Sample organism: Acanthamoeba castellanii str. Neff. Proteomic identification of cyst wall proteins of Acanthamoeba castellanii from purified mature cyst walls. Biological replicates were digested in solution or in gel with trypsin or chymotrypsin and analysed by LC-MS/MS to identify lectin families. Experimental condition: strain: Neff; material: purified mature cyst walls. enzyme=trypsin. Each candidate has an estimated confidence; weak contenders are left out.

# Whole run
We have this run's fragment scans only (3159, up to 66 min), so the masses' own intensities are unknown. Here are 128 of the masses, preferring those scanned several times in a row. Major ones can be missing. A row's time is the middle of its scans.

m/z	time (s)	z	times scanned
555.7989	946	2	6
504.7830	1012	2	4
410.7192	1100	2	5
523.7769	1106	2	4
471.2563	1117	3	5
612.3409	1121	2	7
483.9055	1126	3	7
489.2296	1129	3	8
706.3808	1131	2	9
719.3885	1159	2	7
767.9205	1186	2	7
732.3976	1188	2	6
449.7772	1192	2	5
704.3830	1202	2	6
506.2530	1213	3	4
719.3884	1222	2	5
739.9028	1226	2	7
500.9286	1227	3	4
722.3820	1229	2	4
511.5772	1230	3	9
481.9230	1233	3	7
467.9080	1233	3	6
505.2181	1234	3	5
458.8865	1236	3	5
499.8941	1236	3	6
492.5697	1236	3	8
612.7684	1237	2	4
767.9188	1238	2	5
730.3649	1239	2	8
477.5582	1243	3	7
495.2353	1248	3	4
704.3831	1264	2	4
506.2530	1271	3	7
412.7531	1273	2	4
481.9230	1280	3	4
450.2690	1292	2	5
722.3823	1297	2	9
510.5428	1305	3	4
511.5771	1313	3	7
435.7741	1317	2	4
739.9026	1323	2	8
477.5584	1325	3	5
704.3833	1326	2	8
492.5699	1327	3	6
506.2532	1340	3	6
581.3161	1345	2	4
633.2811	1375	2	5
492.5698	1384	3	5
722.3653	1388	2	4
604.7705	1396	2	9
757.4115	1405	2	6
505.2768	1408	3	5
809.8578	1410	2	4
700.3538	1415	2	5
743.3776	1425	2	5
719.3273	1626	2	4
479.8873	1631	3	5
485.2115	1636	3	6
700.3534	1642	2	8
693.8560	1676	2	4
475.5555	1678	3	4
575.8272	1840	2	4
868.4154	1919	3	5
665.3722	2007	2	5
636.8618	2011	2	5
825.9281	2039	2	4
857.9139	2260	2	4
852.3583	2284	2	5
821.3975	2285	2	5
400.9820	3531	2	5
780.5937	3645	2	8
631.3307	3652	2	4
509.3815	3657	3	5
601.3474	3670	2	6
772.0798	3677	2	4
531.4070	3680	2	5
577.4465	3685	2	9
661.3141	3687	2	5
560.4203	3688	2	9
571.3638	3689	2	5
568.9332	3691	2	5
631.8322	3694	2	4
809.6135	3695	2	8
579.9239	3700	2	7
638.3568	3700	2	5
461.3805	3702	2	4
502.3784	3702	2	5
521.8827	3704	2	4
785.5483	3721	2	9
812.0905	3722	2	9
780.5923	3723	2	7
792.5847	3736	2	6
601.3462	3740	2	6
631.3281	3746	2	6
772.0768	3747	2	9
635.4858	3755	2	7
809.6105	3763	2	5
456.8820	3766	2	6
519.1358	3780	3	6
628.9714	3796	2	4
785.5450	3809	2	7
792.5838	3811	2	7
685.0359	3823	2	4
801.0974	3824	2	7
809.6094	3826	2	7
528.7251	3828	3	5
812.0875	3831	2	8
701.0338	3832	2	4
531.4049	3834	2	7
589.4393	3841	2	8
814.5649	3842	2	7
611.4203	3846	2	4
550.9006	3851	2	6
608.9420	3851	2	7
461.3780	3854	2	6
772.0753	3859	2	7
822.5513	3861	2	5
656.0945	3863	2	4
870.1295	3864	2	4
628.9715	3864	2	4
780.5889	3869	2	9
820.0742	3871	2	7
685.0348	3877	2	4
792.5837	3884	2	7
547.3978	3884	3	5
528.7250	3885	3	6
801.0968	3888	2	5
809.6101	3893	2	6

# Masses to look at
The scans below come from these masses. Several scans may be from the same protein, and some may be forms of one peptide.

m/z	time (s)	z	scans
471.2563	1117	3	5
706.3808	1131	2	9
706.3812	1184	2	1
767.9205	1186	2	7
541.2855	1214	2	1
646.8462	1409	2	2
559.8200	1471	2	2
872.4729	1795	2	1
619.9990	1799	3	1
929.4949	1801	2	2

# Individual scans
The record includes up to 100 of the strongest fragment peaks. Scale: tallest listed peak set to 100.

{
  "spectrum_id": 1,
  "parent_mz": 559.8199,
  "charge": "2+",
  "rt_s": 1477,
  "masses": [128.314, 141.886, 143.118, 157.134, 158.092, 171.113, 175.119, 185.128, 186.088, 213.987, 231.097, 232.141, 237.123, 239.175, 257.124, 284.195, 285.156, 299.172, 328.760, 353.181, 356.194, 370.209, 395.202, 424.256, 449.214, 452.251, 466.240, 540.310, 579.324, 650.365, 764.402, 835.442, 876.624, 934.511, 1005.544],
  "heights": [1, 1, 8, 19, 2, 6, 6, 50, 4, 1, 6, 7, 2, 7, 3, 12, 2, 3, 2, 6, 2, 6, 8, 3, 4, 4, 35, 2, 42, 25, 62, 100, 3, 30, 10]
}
Likeliest peptide: LAVANAIAYGR [very high, 99%]
From: DUF541 domain-containing protein (ACA1_136090, L8GEU2)
Peak labels:
- 143.12: internal AV-CO
- 157.13: a2
- 158.09: y1-NH3
- 171.11: internal AV
- 175.12: y1
- 185.13: b2
- 186.09: internal AN
- 232.14: y2
- 257.12: internal ANA
- 284.20: b3
- 285.16: internal VAN
- 299.17: internal NAI
- 356.19: internal AVAN
- 370.21: internal ANAI
- 395.20: y3
- 449.21: y4-NH3
- 452.25: b5-NH3
- 466.24: y4
- 540.31: b6
- 579.32: y5
- 650.37: y6
- 764.40: y7
- 835.44: y8
- 934.51: y9
- 1005.54: y10

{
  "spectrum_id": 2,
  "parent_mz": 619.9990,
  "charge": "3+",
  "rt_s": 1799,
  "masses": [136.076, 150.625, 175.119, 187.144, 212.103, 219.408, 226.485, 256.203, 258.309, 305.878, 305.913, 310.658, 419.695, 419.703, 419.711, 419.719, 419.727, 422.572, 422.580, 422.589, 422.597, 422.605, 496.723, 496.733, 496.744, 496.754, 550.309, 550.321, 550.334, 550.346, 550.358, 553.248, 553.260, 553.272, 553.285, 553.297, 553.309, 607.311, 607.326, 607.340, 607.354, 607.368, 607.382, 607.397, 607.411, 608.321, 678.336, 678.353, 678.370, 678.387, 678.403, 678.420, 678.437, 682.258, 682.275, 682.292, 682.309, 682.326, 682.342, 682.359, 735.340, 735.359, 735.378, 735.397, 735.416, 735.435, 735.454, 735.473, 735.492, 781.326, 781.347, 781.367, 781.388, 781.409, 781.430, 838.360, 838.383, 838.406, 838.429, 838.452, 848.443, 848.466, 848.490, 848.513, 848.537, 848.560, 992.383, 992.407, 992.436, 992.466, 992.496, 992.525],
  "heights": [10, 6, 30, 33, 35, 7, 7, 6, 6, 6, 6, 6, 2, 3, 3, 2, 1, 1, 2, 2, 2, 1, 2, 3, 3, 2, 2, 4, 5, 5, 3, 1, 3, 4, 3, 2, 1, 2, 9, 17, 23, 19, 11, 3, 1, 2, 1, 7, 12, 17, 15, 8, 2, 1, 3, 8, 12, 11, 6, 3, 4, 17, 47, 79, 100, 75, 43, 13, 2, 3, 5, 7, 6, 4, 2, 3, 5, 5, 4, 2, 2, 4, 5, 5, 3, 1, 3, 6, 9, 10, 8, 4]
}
Likeliest peptide: NPGGNIEVGATLGAGYIVR [very high, 99%]
From: Carbohydrate binding domain cbm49 protein (ACA1_245650, L8GK98)
Peak labels:
- 136.08: imm Y
- 175.12: y1
- 212.10: b2
- 550.33: y4
- 553.27: b6
- 607.35: y5
- 678.39: y6
- 682.31: b7
- 735.42: y7
- 781.39: b8
- 838.41: b9
- 848.49: y8
- 992.47: b11-H2O

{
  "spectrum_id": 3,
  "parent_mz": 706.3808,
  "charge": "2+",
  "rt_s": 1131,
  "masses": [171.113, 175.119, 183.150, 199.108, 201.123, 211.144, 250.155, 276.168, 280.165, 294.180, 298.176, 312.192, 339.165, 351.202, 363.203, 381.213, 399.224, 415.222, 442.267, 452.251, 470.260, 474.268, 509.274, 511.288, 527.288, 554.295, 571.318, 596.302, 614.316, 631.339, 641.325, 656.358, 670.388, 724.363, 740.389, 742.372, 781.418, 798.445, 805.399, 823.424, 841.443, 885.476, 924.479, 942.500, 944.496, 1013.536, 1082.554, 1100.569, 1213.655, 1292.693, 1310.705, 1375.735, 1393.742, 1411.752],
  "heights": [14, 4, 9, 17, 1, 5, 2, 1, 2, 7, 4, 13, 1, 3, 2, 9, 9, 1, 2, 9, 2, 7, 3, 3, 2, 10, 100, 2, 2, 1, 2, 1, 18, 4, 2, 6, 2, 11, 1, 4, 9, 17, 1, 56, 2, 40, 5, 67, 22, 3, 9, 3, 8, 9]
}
Likeliest peptide: TPLSAGSQVPPTTR [very high, 99%]
From: Carbohydrate binding domain cbm49 protein (ACA1_245650, L8GK98)
Peak labels:
- 171.11: a2
- 175.12: y1
- 183.15: internal PL-CO
- 199.11: b2
- 201.12: internal LS
- 211.14: internal PL
- 276.17: y2
- 280.17: internal PLS-H2O
- 294.18: b3-H2O
- 298.18: internal PLS
- 312.19: b3
- 381.21: b4-H2O
- 399.22: b4
- 442.27: a5
- 452.25: b5-H2O
- 470.26: b5
- 474.27: y4
- 509.27: b6-H2O
- 527.29: b6
- 554.30: y5-NH3
- 571.32: y5
- 596.30: b7-H2O
- 614.32: b7
- 670.39: y6
- 724.36: b8-H2O
- 742.37: b8
- 781.42: y7-NH3
- 798.45: y7
- 823.42: b9-H2O
- 841.44: b9
- 885.48: y8
- 942.50: y9
- 1013.54: y10
- 1082.55: y11-H2O
- 1100.57: y11
- 1213.66: y12
- 1292.69: y13-H2O
- 1310.71: y13
- 1411.75: parent

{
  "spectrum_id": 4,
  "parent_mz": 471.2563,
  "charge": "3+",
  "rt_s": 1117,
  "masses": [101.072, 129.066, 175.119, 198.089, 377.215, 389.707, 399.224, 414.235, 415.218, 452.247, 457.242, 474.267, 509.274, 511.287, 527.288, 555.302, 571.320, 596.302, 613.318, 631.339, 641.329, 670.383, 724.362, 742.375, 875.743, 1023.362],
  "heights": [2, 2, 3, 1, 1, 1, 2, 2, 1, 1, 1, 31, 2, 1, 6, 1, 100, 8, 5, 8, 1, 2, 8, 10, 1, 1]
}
Same neutral mass as scan 3, in a different charge state and at about the same time. The peaks in common include that scan's b4, b6, b8, y1, y4, y5 and y6.
Likeliest peptide: TPLSAGSQVPPTTR [very high, 99%]
From: Carbohydrate binding domain cbm49 protein (ACA1_245650, L8GK98)
Peak labels:
- 101.07: imm Q
- 129.07: internal AG
- 175.12: y1
- 377.22: y3
- 399.22: b4
- 452.25: b5-H2O
- 457.24: y4-NH3
- 474.27: y4
- 509.27: b6-H2O
- 527.29: b6
- 571.32: y5
- 596.30: b7-H2O
- 670.38: y6
- 724.36: b8-H2O
- 742.38: b8

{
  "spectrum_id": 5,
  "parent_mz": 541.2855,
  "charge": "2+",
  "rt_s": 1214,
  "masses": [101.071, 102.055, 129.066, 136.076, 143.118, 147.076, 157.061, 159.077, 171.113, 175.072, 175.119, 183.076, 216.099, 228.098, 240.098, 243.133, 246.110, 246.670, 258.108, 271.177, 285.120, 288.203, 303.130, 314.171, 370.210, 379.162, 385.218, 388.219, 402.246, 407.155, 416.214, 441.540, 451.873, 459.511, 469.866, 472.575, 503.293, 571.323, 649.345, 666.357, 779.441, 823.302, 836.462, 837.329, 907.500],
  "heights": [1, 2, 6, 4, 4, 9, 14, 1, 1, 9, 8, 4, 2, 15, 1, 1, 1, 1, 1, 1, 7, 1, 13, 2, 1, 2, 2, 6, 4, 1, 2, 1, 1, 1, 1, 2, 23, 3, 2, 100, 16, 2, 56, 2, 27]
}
Likeliest peptide: SSAGIYTNIR [very high, 99%]
From: Kazaltype serine protease inhibitor domain containing protein (ACA1_291590, L8HLQ2)
Peak labels:
- 101.07: internal AG-CO
- 129.07: internal AG
- 136.08: imm Y
- 143.12: internal GI-CO
- 147.08: a2
- 157.06: b2-H2O
- 159.08: internal SA
- 171.11: internal GI
- 175.07: b2
- 175.12: y1
- 216.10: internal TN
- 228.10: b3-H2O
- 246.11: b3
- 271.18: y2-NH3
- 285.12: b4-H2O
- 288.20: y2
- 303.13: b4
- 379.16: internal YTN
- 385.22: y3-NH3
- 388.22: a5
- 402.25: y3
- 416.21: b5
- 503.29: y4
- 666.36: y5
- 779.44: y6
- 836.46: y7
- 907.50: y8

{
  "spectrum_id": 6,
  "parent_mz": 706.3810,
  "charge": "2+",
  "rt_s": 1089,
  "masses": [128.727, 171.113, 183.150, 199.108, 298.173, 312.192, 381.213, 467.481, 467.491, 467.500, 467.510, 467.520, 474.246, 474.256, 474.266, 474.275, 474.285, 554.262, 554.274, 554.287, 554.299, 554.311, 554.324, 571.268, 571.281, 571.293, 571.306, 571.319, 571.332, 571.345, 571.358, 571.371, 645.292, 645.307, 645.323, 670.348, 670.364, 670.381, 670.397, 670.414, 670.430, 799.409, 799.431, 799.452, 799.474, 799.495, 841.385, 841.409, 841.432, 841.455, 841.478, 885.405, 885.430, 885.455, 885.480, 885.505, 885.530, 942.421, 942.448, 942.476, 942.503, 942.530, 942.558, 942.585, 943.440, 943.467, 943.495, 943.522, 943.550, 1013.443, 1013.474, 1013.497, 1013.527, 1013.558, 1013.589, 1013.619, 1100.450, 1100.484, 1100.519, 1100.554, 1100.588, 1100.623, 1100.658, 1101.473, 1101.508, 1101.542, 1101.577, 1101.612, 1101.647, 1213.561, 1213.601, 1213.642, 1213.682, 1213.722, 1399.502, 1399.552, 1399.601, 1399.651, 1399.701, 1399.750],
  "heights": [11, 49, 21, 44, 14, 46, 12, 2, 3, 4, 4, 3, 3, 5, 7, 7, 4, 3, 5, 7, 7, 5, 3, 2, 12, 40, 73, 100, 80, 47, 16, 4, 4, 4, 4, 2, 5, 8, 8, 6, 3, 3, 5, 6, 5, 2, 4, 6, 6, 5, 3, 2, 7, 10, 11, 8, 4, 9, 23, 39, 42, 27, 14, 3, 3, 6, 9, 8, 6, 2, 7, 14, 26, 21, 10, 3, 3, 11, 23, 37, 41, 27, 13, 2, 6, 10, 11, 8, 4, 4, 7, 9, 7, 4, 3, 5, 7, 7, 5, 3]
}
The same neutral mass as scan 4, in a different charge state and at about the same time. The peaks in common include that scan's y4, y5 and y6.
Likeliest peptide: TPLSAGSQVPPTTR [high, 95%]
From: Carbohydrate binding domain cbm49 protein (ACA1_245650, L8GK98)
Peak labels:
- 171.11: a2
- 199.11: b2
- 298.17: internal PLS
- 312.19: b3
- 381.21: b4-H2O
- 474.27: y4
- 554.30: y5-NH3
- 571.32: y5
- 670.38: y6
- 841.43: b9
- 885.48: y8
- 942.50: y9
- 1013.53: y10
- 1100.55: y11
- 1213.64: y12

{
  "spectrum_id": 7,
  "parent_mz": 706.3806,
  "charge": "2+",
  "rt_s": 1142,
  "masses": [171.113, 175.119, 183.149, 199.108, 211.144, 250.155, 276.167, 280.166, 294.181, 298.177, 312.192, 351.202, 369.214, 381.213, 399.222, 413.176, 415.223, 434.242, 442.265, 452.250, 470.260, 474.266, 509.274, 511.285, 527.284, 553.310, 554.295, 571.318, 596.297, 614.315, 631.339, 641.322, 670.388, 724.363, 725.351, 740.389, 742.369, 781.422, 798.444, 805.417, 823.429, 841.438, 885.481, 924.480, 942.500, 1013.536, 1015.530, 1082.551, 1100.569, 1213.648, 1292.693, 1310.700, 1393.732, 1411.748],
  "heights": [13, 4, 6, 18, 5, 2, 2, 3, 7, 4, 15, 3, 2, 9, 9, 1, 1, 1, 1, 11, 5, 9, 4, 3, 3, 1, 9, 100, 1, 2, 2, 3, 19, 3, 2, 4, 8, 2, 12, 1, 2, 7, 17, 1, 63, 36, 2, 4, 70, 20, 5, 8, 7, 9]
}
The same precursor as scan 3 and at about the same time. The peaks in common include scan 3's y6, y7, y8, y9, y10, y11, y12 and y13.
Likeliest peptide: TPLSAGSQVPPTTR [very high, 99%]
From: Carbohydrate binding domain cbm49 protein (ACA1_245650, L8GK98)
Peak labels:
- 171.11: a2
- 175.12: y1
- 183.15: internal PL-CO
- 199.11: b2
- 211.14: internal PL
- 276.17: y2
- 280.17: internal PLS-H2O
- 294.18: b3-H2O
- 298.18: internal PLS
- 312.19: b3
- 369.21: internal PLSA
- 381.21: b4-H2O
- 399.22: b4
- 434.24: y8-H2O²⁺
- 442.27: a5
- 452.25: b5-H2O
- 470.26: b5
- 474.27: y4
- 509.27: b6-H2O
- 527.28: b6
- 553.31: y5-H2O
- 554.30: y5-NH3
- 571.32: y5
- 596.30: b7-H2O
- 614.32: b7
- 670.39: y6
- 724.36: b8-H2O
- 725.35: b8-NH3
- 742.37: b8
- 781.42: y7-NH3
- 798.44: y7
- 823.43: b9-H2O
- 841.44: b9
- 885.48: y8
- 942.50: y9
- 1013.54: y10
- 1082.55: y11-H2O
- 1100.57: y11
- 1213.65: y12
- 1292.69: y13-H2O
- 1310.70: y13
- 1411.75: parent

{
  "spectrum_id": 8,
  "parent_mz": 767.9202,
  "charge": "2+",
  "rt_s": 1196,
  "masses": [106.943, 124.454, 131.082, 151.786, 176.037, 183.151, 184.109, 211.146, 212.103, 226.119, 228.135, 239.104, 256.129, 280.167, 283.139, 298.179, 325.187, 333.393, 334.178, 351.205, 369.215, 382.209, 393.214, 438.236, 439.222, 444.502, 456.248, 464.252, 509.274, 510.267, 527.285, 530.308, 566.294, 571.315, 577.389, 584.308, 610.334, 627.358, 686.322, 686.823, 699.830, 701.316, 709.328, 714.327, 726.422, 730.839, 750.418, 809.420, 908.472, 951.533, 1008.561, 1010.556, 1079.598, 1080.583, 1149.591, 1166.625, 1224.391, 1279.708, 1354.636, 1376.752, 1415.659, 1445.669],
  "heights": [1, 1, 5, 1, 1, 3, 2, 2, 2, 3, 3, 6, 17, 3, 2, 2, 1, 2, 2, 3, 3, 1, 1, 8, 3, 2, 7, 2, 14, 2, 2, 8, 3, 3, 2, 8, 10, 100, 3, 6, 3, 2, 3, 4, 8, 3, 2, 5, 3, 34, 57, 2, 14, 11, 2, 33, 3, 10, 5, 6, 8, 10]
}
Likeliest peptide: unassigned

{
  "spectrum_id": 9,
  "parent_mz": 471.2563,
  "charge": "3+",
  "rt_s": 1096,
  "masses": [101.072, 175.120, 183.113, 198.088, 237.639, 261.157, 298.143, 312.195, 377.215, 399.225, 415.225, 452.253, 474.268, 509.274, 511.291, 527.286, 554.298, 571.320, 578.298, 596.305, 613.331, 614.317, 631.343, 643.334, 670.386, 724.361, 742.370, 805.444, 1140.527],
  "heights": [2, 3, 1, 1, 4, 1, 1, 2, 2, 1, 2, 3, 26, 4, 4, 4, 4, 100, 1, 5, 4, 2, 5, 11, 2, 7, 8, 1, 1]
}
Same precursor as scan 4 and at about the same time. Shared peaks include scan 4's b4, b6, b8, y1, y3, y4, y5 and y6.
Likeliest peptide: TPLSAGSQVPPTTR [very high, 99%]
From: Carbohydrate binding domain cbm49 protein (ACA1_245650, L8GK98)
Peak labels:
- 101.07: imm Q
- 175.12: y1
- 237.64: y4²⁺
- 312.20: b3
- 377.22: y3
- 399.23: b4
- 452.25: b5-H2O
- 474.27: y4
- 509.27: b6-H2O
- 527.29: b6
- 554.30: y5-NH3
- 571.32: y5
- 596.31: b7-H2O
- 614.32: b7
- 670.39: y6
- 724.36: b8-H2O
- 742.37: b8

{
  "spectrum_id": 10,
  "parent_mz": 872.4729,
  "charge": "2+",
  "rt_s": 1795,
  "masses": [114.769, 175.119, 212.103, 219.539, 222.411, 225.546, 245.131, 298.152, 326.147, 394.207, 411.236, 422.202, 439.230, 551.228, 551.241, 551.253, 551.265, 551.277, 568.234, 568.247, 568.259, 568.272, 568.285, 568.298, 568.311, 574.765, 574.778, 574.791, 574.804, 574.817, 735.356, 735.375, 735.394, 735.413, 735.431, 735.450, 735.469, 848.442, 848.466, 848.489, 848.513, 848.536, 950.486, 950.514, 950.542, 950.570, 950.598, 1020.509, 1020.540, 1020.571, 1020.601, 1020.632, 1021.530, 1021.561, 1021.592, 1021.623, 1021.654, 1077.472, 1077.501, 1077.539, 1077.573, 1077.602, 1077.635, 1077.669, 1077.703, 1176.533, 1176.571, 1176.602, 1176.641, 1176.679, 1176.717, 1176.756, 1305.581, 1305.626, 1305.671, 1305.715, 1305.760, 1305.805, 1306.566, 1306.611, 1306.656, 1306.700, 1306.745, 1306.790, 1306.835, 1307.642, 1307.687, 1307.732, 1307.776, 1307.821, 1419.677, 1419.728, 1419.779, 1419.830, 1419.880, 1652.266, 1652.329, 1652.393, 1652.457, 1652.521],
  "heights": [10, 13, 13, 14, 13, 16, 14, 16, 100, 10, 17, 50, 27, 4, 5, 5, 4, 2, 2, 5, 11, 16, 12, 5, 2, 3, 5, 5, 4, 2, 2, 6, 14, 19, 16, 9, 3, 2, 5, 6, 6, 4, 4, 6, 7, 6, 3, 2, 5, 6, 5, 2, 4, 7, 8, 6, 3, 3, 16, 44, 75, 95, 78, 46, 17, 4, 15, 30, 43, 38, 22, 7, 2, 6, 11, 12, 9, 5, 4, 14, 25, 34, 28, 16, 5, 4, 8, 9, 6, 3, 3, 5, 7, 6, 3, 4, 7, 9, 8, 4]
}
Relative to scan 2, this peptide measures about 114.04 Da lighter. Shared peaks include scan 2's y1, y7 and y8. Shifted by that mass: that scan's b6 to 439.23 (b5 here), b7 to 568.27 (b6 here).
Likeliest peptide: PGGNIEVGATLGAGYIVR [very high, 99%]
From: Carbohydrate binding domain cbm49 protein (ACA1_245650, L8GK98)
Peak labels:
- 175.12: y1
- 212.10: b3
- 298.15: a4
- 326.15: b4
- 411.24: a5
- 422.20: b5-NH3
- 439.23: b5
- 551.24: b6-NH3
- 568.27: b6
- 735.41: y7
- 848.49: y8
- 1020.57: y10
- 1077.60: y11
- 1176.60: b14-H2O
- 1176.68: y12
- 1305.72: y13

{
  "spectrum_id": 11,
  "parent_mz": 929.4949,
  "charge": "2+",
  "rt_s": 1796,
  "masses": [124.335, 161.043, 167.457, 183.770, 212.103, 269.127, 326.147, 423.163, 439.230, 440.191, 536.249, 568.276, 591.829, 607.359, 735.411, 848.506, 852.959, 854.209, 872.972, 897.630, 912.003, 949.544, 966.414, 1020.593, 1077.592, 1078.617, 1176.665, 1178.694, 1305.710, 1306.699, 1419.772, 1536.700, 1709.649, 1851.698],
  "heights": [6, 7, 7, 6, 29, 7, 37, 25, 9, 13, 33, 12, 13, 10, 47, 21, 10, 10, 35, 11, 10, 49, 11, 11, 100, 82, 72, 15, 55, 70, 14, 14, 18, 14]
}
Same neutral mass as scan 2, in a different charge state and at about the same time. Recurring here: scan 2's b2, y5, y7 and y8.
Likeliest peptide: NPGGNIEVGATLGAGYIVR [very high, 99%]
From: Carbohydrate binding domain cbm49 protein (ACA1_245650, L8GK98)
Peak labels:
- 212.10: b2
- 269.13: b3
- 326.15: b4
- 423.16: b5-NH3
- 439.23: internal PGGNI
- 440.19: b5
- 536.25: b6-NH3
- 568.28: internal PGGNIE
- 607.36: y5
- 735.41: y7
- 848.51: y8
- 949.54: y9
- 1020.59: y10
- 1077.59: y11
- 1176.67: y12
- 1305.71: y13

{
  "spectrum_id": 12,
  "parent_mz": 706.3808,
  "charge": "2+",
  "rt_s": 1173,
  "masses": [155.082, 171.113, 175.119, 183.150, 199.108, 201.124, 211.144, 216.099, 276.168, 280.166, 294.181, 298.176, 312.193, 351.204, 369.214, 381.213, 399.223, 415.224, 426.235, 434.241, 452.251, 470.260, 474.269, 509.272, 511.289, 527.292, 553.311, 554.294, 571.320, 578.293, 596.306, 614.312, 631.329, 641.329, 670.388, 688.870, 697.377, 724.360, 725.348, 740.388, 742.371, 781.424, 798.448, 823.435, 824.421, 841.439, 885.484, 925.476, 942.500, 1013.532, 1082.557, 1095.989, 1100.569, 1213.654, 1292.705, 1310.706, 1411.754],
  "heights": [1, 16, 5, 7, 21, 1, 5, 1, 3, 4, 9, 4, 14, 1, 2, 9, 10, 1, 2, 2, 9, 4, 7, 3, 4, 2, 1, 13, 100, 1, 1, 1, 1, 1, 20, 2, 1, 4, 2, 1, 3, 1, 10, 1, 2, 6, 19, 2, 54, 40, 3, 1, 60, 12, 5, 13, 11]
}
The same precursor as scan 3. Shared peaks include that scan's y6, y7, y8, y9, y10, y11, y12 and y13.
Likeliest peptide: TPLSAGSQVPPTTR [very high, 99%]
From: Carbohydrate binding domain cbm49 protein (ACA1_245650, L8GK98)
Peak labels:
- 171.11: a2
- 175.12: y1
- 183.15: internal PL-CO
- 199.11: b2
- 201.12: internal LS
- 211.14: internal PL
- 216.10: internal SQ
- 276.17: y2
- 280.17: internal PLS-H2O
- 294.18: b3-H2O
- 298.18: internal PLS
- 312.19: b3
- 369.21: internal PLSA
- 381.21: b4-H2O
- 399.22: b4
- 426.24: internal PLSAG
- 434.24: y8-H2O²⁺
- 452.25: b5-H2O
- 470.26: b5
- 474.27: y4
- 509.27: b6-H2O
- 527.29: b6
- 553.31: y5-H2O
- 554.29: y5-NH3
- 571.32: y5
- 596.31: b7-H2O
- 614.31: b7
- 670.39: y6
- 697.38: parent-H2O²⁺
- 724.36: b8-H2O
- 725.35: b8-NH3
- 742.37: b8
- 781.42: y7-NH3
- 798.45: y7
- 823.44: b9-H2O
- 824.42: b9-NH3
- 841.44: b9
- 885.48: y8
- 925.48: y9-NH3
- 942.50: y9
- 1013.53: y10
- 1082.56: y11-H2O
- 1100.57: y11
- 1213.65: y12
- 1292.71: y13-H2O
- 1310.71: y13
- 1411.75: parent

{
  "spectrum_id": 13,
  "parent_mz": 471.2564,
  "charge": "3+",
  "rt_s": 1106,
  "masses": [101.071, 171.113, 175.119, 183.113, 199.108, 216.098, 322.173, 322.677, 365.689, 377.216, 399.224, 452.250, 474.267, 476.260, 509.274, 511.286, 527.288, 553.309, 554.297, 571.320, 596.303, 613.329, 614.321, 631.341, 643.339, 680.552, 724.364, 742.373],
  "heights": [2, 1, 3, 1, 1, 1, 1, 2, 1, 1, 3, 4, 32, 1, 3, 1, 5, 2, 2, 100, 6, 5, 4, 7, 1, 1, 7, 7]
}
Same neutral mass as scan 6, in a different charge state and at about the same time. Recurring here: scan 6's b2, y4 and y5.
Likeliest peptide: TPLSAGSQVPPTTR [very high, 99%]
From: Carbohydrate binding domain cbm49 protein (ACA1_245650, L8GK98)
Peak labels:
- 101.07: imm Q
- 171.11: a2
- 175.12: y1
- 199.11: b2
- 216.10: internal SQ
- 377.22: y3
- 399.22: b4
- 452.25: b5-H2O
- 474.27: y4
- 509.27: b6-H2O
- 527.29: b6
- 553.31: y5-H2O
- 554.30: y5-NH3
- 571.32: y5
- 596.30: b7-H2O
- 614.32: b7
- 724.36: b8-H2O
- 742.37: b8

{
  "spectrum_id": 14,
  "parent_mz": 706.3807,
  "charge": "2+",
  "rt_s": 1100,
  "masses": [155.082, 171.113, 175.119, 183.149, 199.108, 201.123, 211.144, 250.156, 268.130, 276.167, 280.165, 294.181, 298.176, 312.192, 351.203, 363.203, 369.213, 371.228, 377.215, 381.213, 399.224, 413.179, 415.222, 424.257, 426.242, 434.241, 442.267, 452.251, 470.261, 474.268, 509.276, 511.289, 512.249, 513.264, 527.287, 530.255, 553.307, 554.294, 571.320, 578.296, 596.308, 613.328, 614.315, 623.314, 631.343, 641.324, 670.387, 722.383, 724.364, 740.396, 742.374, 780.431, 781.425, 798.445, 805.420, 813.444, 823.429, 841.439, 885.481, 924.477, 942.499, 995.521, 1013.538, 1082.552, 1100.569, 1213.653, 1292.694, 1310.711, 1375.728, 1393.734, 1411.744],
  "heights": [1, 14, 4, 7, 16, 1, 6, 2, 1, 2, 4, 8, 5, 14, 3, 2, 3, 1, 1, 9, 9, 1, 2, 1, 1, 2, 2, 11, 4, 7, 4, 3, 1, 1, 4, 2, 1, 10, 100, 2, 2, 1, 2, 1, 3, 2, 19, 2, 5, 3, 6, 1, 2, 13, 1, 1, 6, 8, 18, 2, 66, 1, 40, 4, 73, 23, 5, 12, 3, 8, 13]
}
The same precursor as scan 3. The peaks in common include scan 3's y6, y7, y8, y9, y10, y11, y12 and y13.
Likeliest peptide: TPLSAGSQVPPTTR [very high, 99%]
From: Carbohydrate binding domain cbm49 protein (ACA1_245650, L8GK98)
Peak labels:
- 171.11: a2
- 175.12: y1
- 183.15: internal PL-CO
- 199.11: b2
- 201.12: internal LS
- 211.14: internal PL
- 276.17: y2
- 280.17: internal PLS-H2O
- 294.18: b3-H2O
- 298.18: internal PLS
- 312.19: b3
- 369.21: internal PLSA
- 371.23: a4
- 377.22: y3
- 381.21: b4-H2O
- 399.22: b4
- 434.24: y8-H2O²⁺
- 442.27: a5
- 452.25: b5-H2O
- 470.26: b5
- 474.27: y4
- 509.28: b6-H2O
- 513.26: internal PLSAGS
- 527.29: b6
- 553.31: y5-H2O
- 554.29: y5-NH3
- 571.32: y5
- 596.31: b7-H2O
- 614.32: b7
- 670.39: y6
- 724.36: b8-H2O
- 742.37: b8
- 780.43: y7-H2O
- 781.43: y7-NH3
- 798.45: y7
- 813.44: a9
- 823.43: b9-H2O
- 841.44: b9
- 885.48: y8
- 942.50: y9
- 995.52: y10-H2O
- 1013.54: y10
- 1082.55: y11-H2O
- 1100.57: y11
- 1213.65: y12
- 1292.69: y13-H2O
- 1310.71: y13

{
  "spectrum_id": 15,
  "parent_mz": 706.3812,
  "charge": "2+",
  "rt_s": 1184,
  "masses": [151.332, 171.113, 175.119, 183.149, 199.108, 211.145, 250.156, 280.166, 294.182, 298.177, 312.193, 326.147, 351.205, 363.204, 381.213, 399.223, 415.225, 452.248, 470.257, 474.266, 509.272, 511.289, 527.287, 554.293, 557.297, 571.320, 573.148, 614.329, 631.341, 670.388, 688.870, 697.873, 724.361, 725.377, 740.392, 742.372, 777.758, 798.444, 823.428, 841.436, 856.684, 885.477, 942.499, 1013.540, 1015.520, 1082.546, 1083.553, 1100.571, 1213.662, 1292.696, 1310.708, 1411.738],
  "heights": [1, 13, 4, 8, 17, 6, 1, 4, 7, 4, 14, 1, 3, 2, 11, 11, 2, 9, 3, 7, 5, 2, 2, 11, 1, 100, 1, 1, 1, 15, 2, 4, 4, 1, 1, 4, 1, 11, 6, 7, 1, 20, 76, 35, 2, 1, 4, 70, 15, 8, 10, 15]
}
Same precursor as scan 6, but 2 min later. Recurring here: scan 6's y4, y5, y6, y8, y9, y10, y11 and y12.
Likeliest peptide: TPLSAGSQVPPTTR [very high, 99%]
From: Carbohydrate binding domain cbm49 protein (ACA1_245650, L8GK98)
Peak labels:
- 171.11: a2
- 175.12: y1
- 183.15: internal PL-CO
- 199.11: b2
- 211.15: internal PL
- 280.17: internal PLS-H2O
- 294.18: b3-H2O
- 298.18: internal PLS
- 312.19: b3
- 381.21: b4-H2O
- 399.22: b4
- 452.25: b5-H2O
- 470.26: b5
- 474.27: y4
- 509.27: b6-H2O
- 527.29: b6
- 554.29: y5-NH3
- 571.32: y5
- 670.39: y6
- 697.87: parent-NH3²⁺
- 724.36: b8-H2O
- 742.37: b8
- 798.44: y7
- 823.43: b9-H2O
- 841.44: b9
- 885.48: y8
- 942.50: y9
- 1013.54: y10
- 1083.55: y11-NH3
- 1100.57: y11
- 1213.66: y12
- 1292.70: y13-H2O
- 1310.71: y13

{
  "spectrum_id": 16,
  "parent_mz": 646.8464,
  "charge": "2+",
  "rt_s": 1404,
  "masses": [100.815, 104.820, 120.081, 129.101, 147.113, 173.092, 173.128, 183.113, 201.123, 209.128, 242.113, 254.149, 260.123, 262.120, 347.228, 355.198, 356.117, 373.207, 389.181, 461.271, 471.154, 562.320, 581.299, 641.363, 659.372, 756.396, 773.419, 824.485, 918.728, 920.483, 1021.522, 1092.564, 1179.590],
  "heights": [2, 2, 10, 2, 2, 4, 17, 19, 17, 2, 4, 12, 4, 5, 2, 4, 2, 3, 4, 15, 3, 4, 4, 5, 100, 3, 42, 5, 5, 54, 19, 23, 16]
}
Likeliest peptide: unassigned

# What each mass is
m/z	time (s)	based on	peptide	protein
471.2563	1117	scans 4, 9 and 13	TPLSAGSQVPPTTR	Carbohydrate binding domain cbm49 protein (L8GK98)
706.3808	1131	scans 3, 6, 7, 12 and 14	TPLSAGSQVPPTTR	Carbohydrate binding domain cbm49 protein (L8GK98)
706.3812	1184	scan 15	TPLSAGSQVPPTTR	Carbohydrate binding domain cbm49 protein (L8GK98)
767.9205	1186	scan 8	no label	-
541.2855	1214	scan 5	SSAGIYTNIR	Kazaltype serine protease inhibitor domain containing protein (L8HLQ2)
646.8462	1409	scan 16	no label	-
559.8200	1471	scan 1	LAVANAIAYGR	DUF541 domain-containing protein (L8GEU2)
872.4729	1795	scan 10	PGGNIEVGATLGAGYIVR	Carbohydrate binding domain cbm49 protein (L8GK98)
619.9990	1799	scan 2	NPGGNIEVGATLGAGYIVR	Carbohydrate binding domain cbm49 protein (L8GK98)
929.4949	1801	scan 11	NPGGNIEVGATLGAGYIVR	Carbohydrate binding domain cbm49 protein (L8GK98)

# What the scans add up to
- Scans 2, 3, 4, 6, 7, 9, 10, 11, 12, 13, 14 and 15: 3 peptides of Carbohydrate binding domain cbm49 protein (ACA1_245650, L8GK98). These scans cover residues 246-278 of its 431 residues.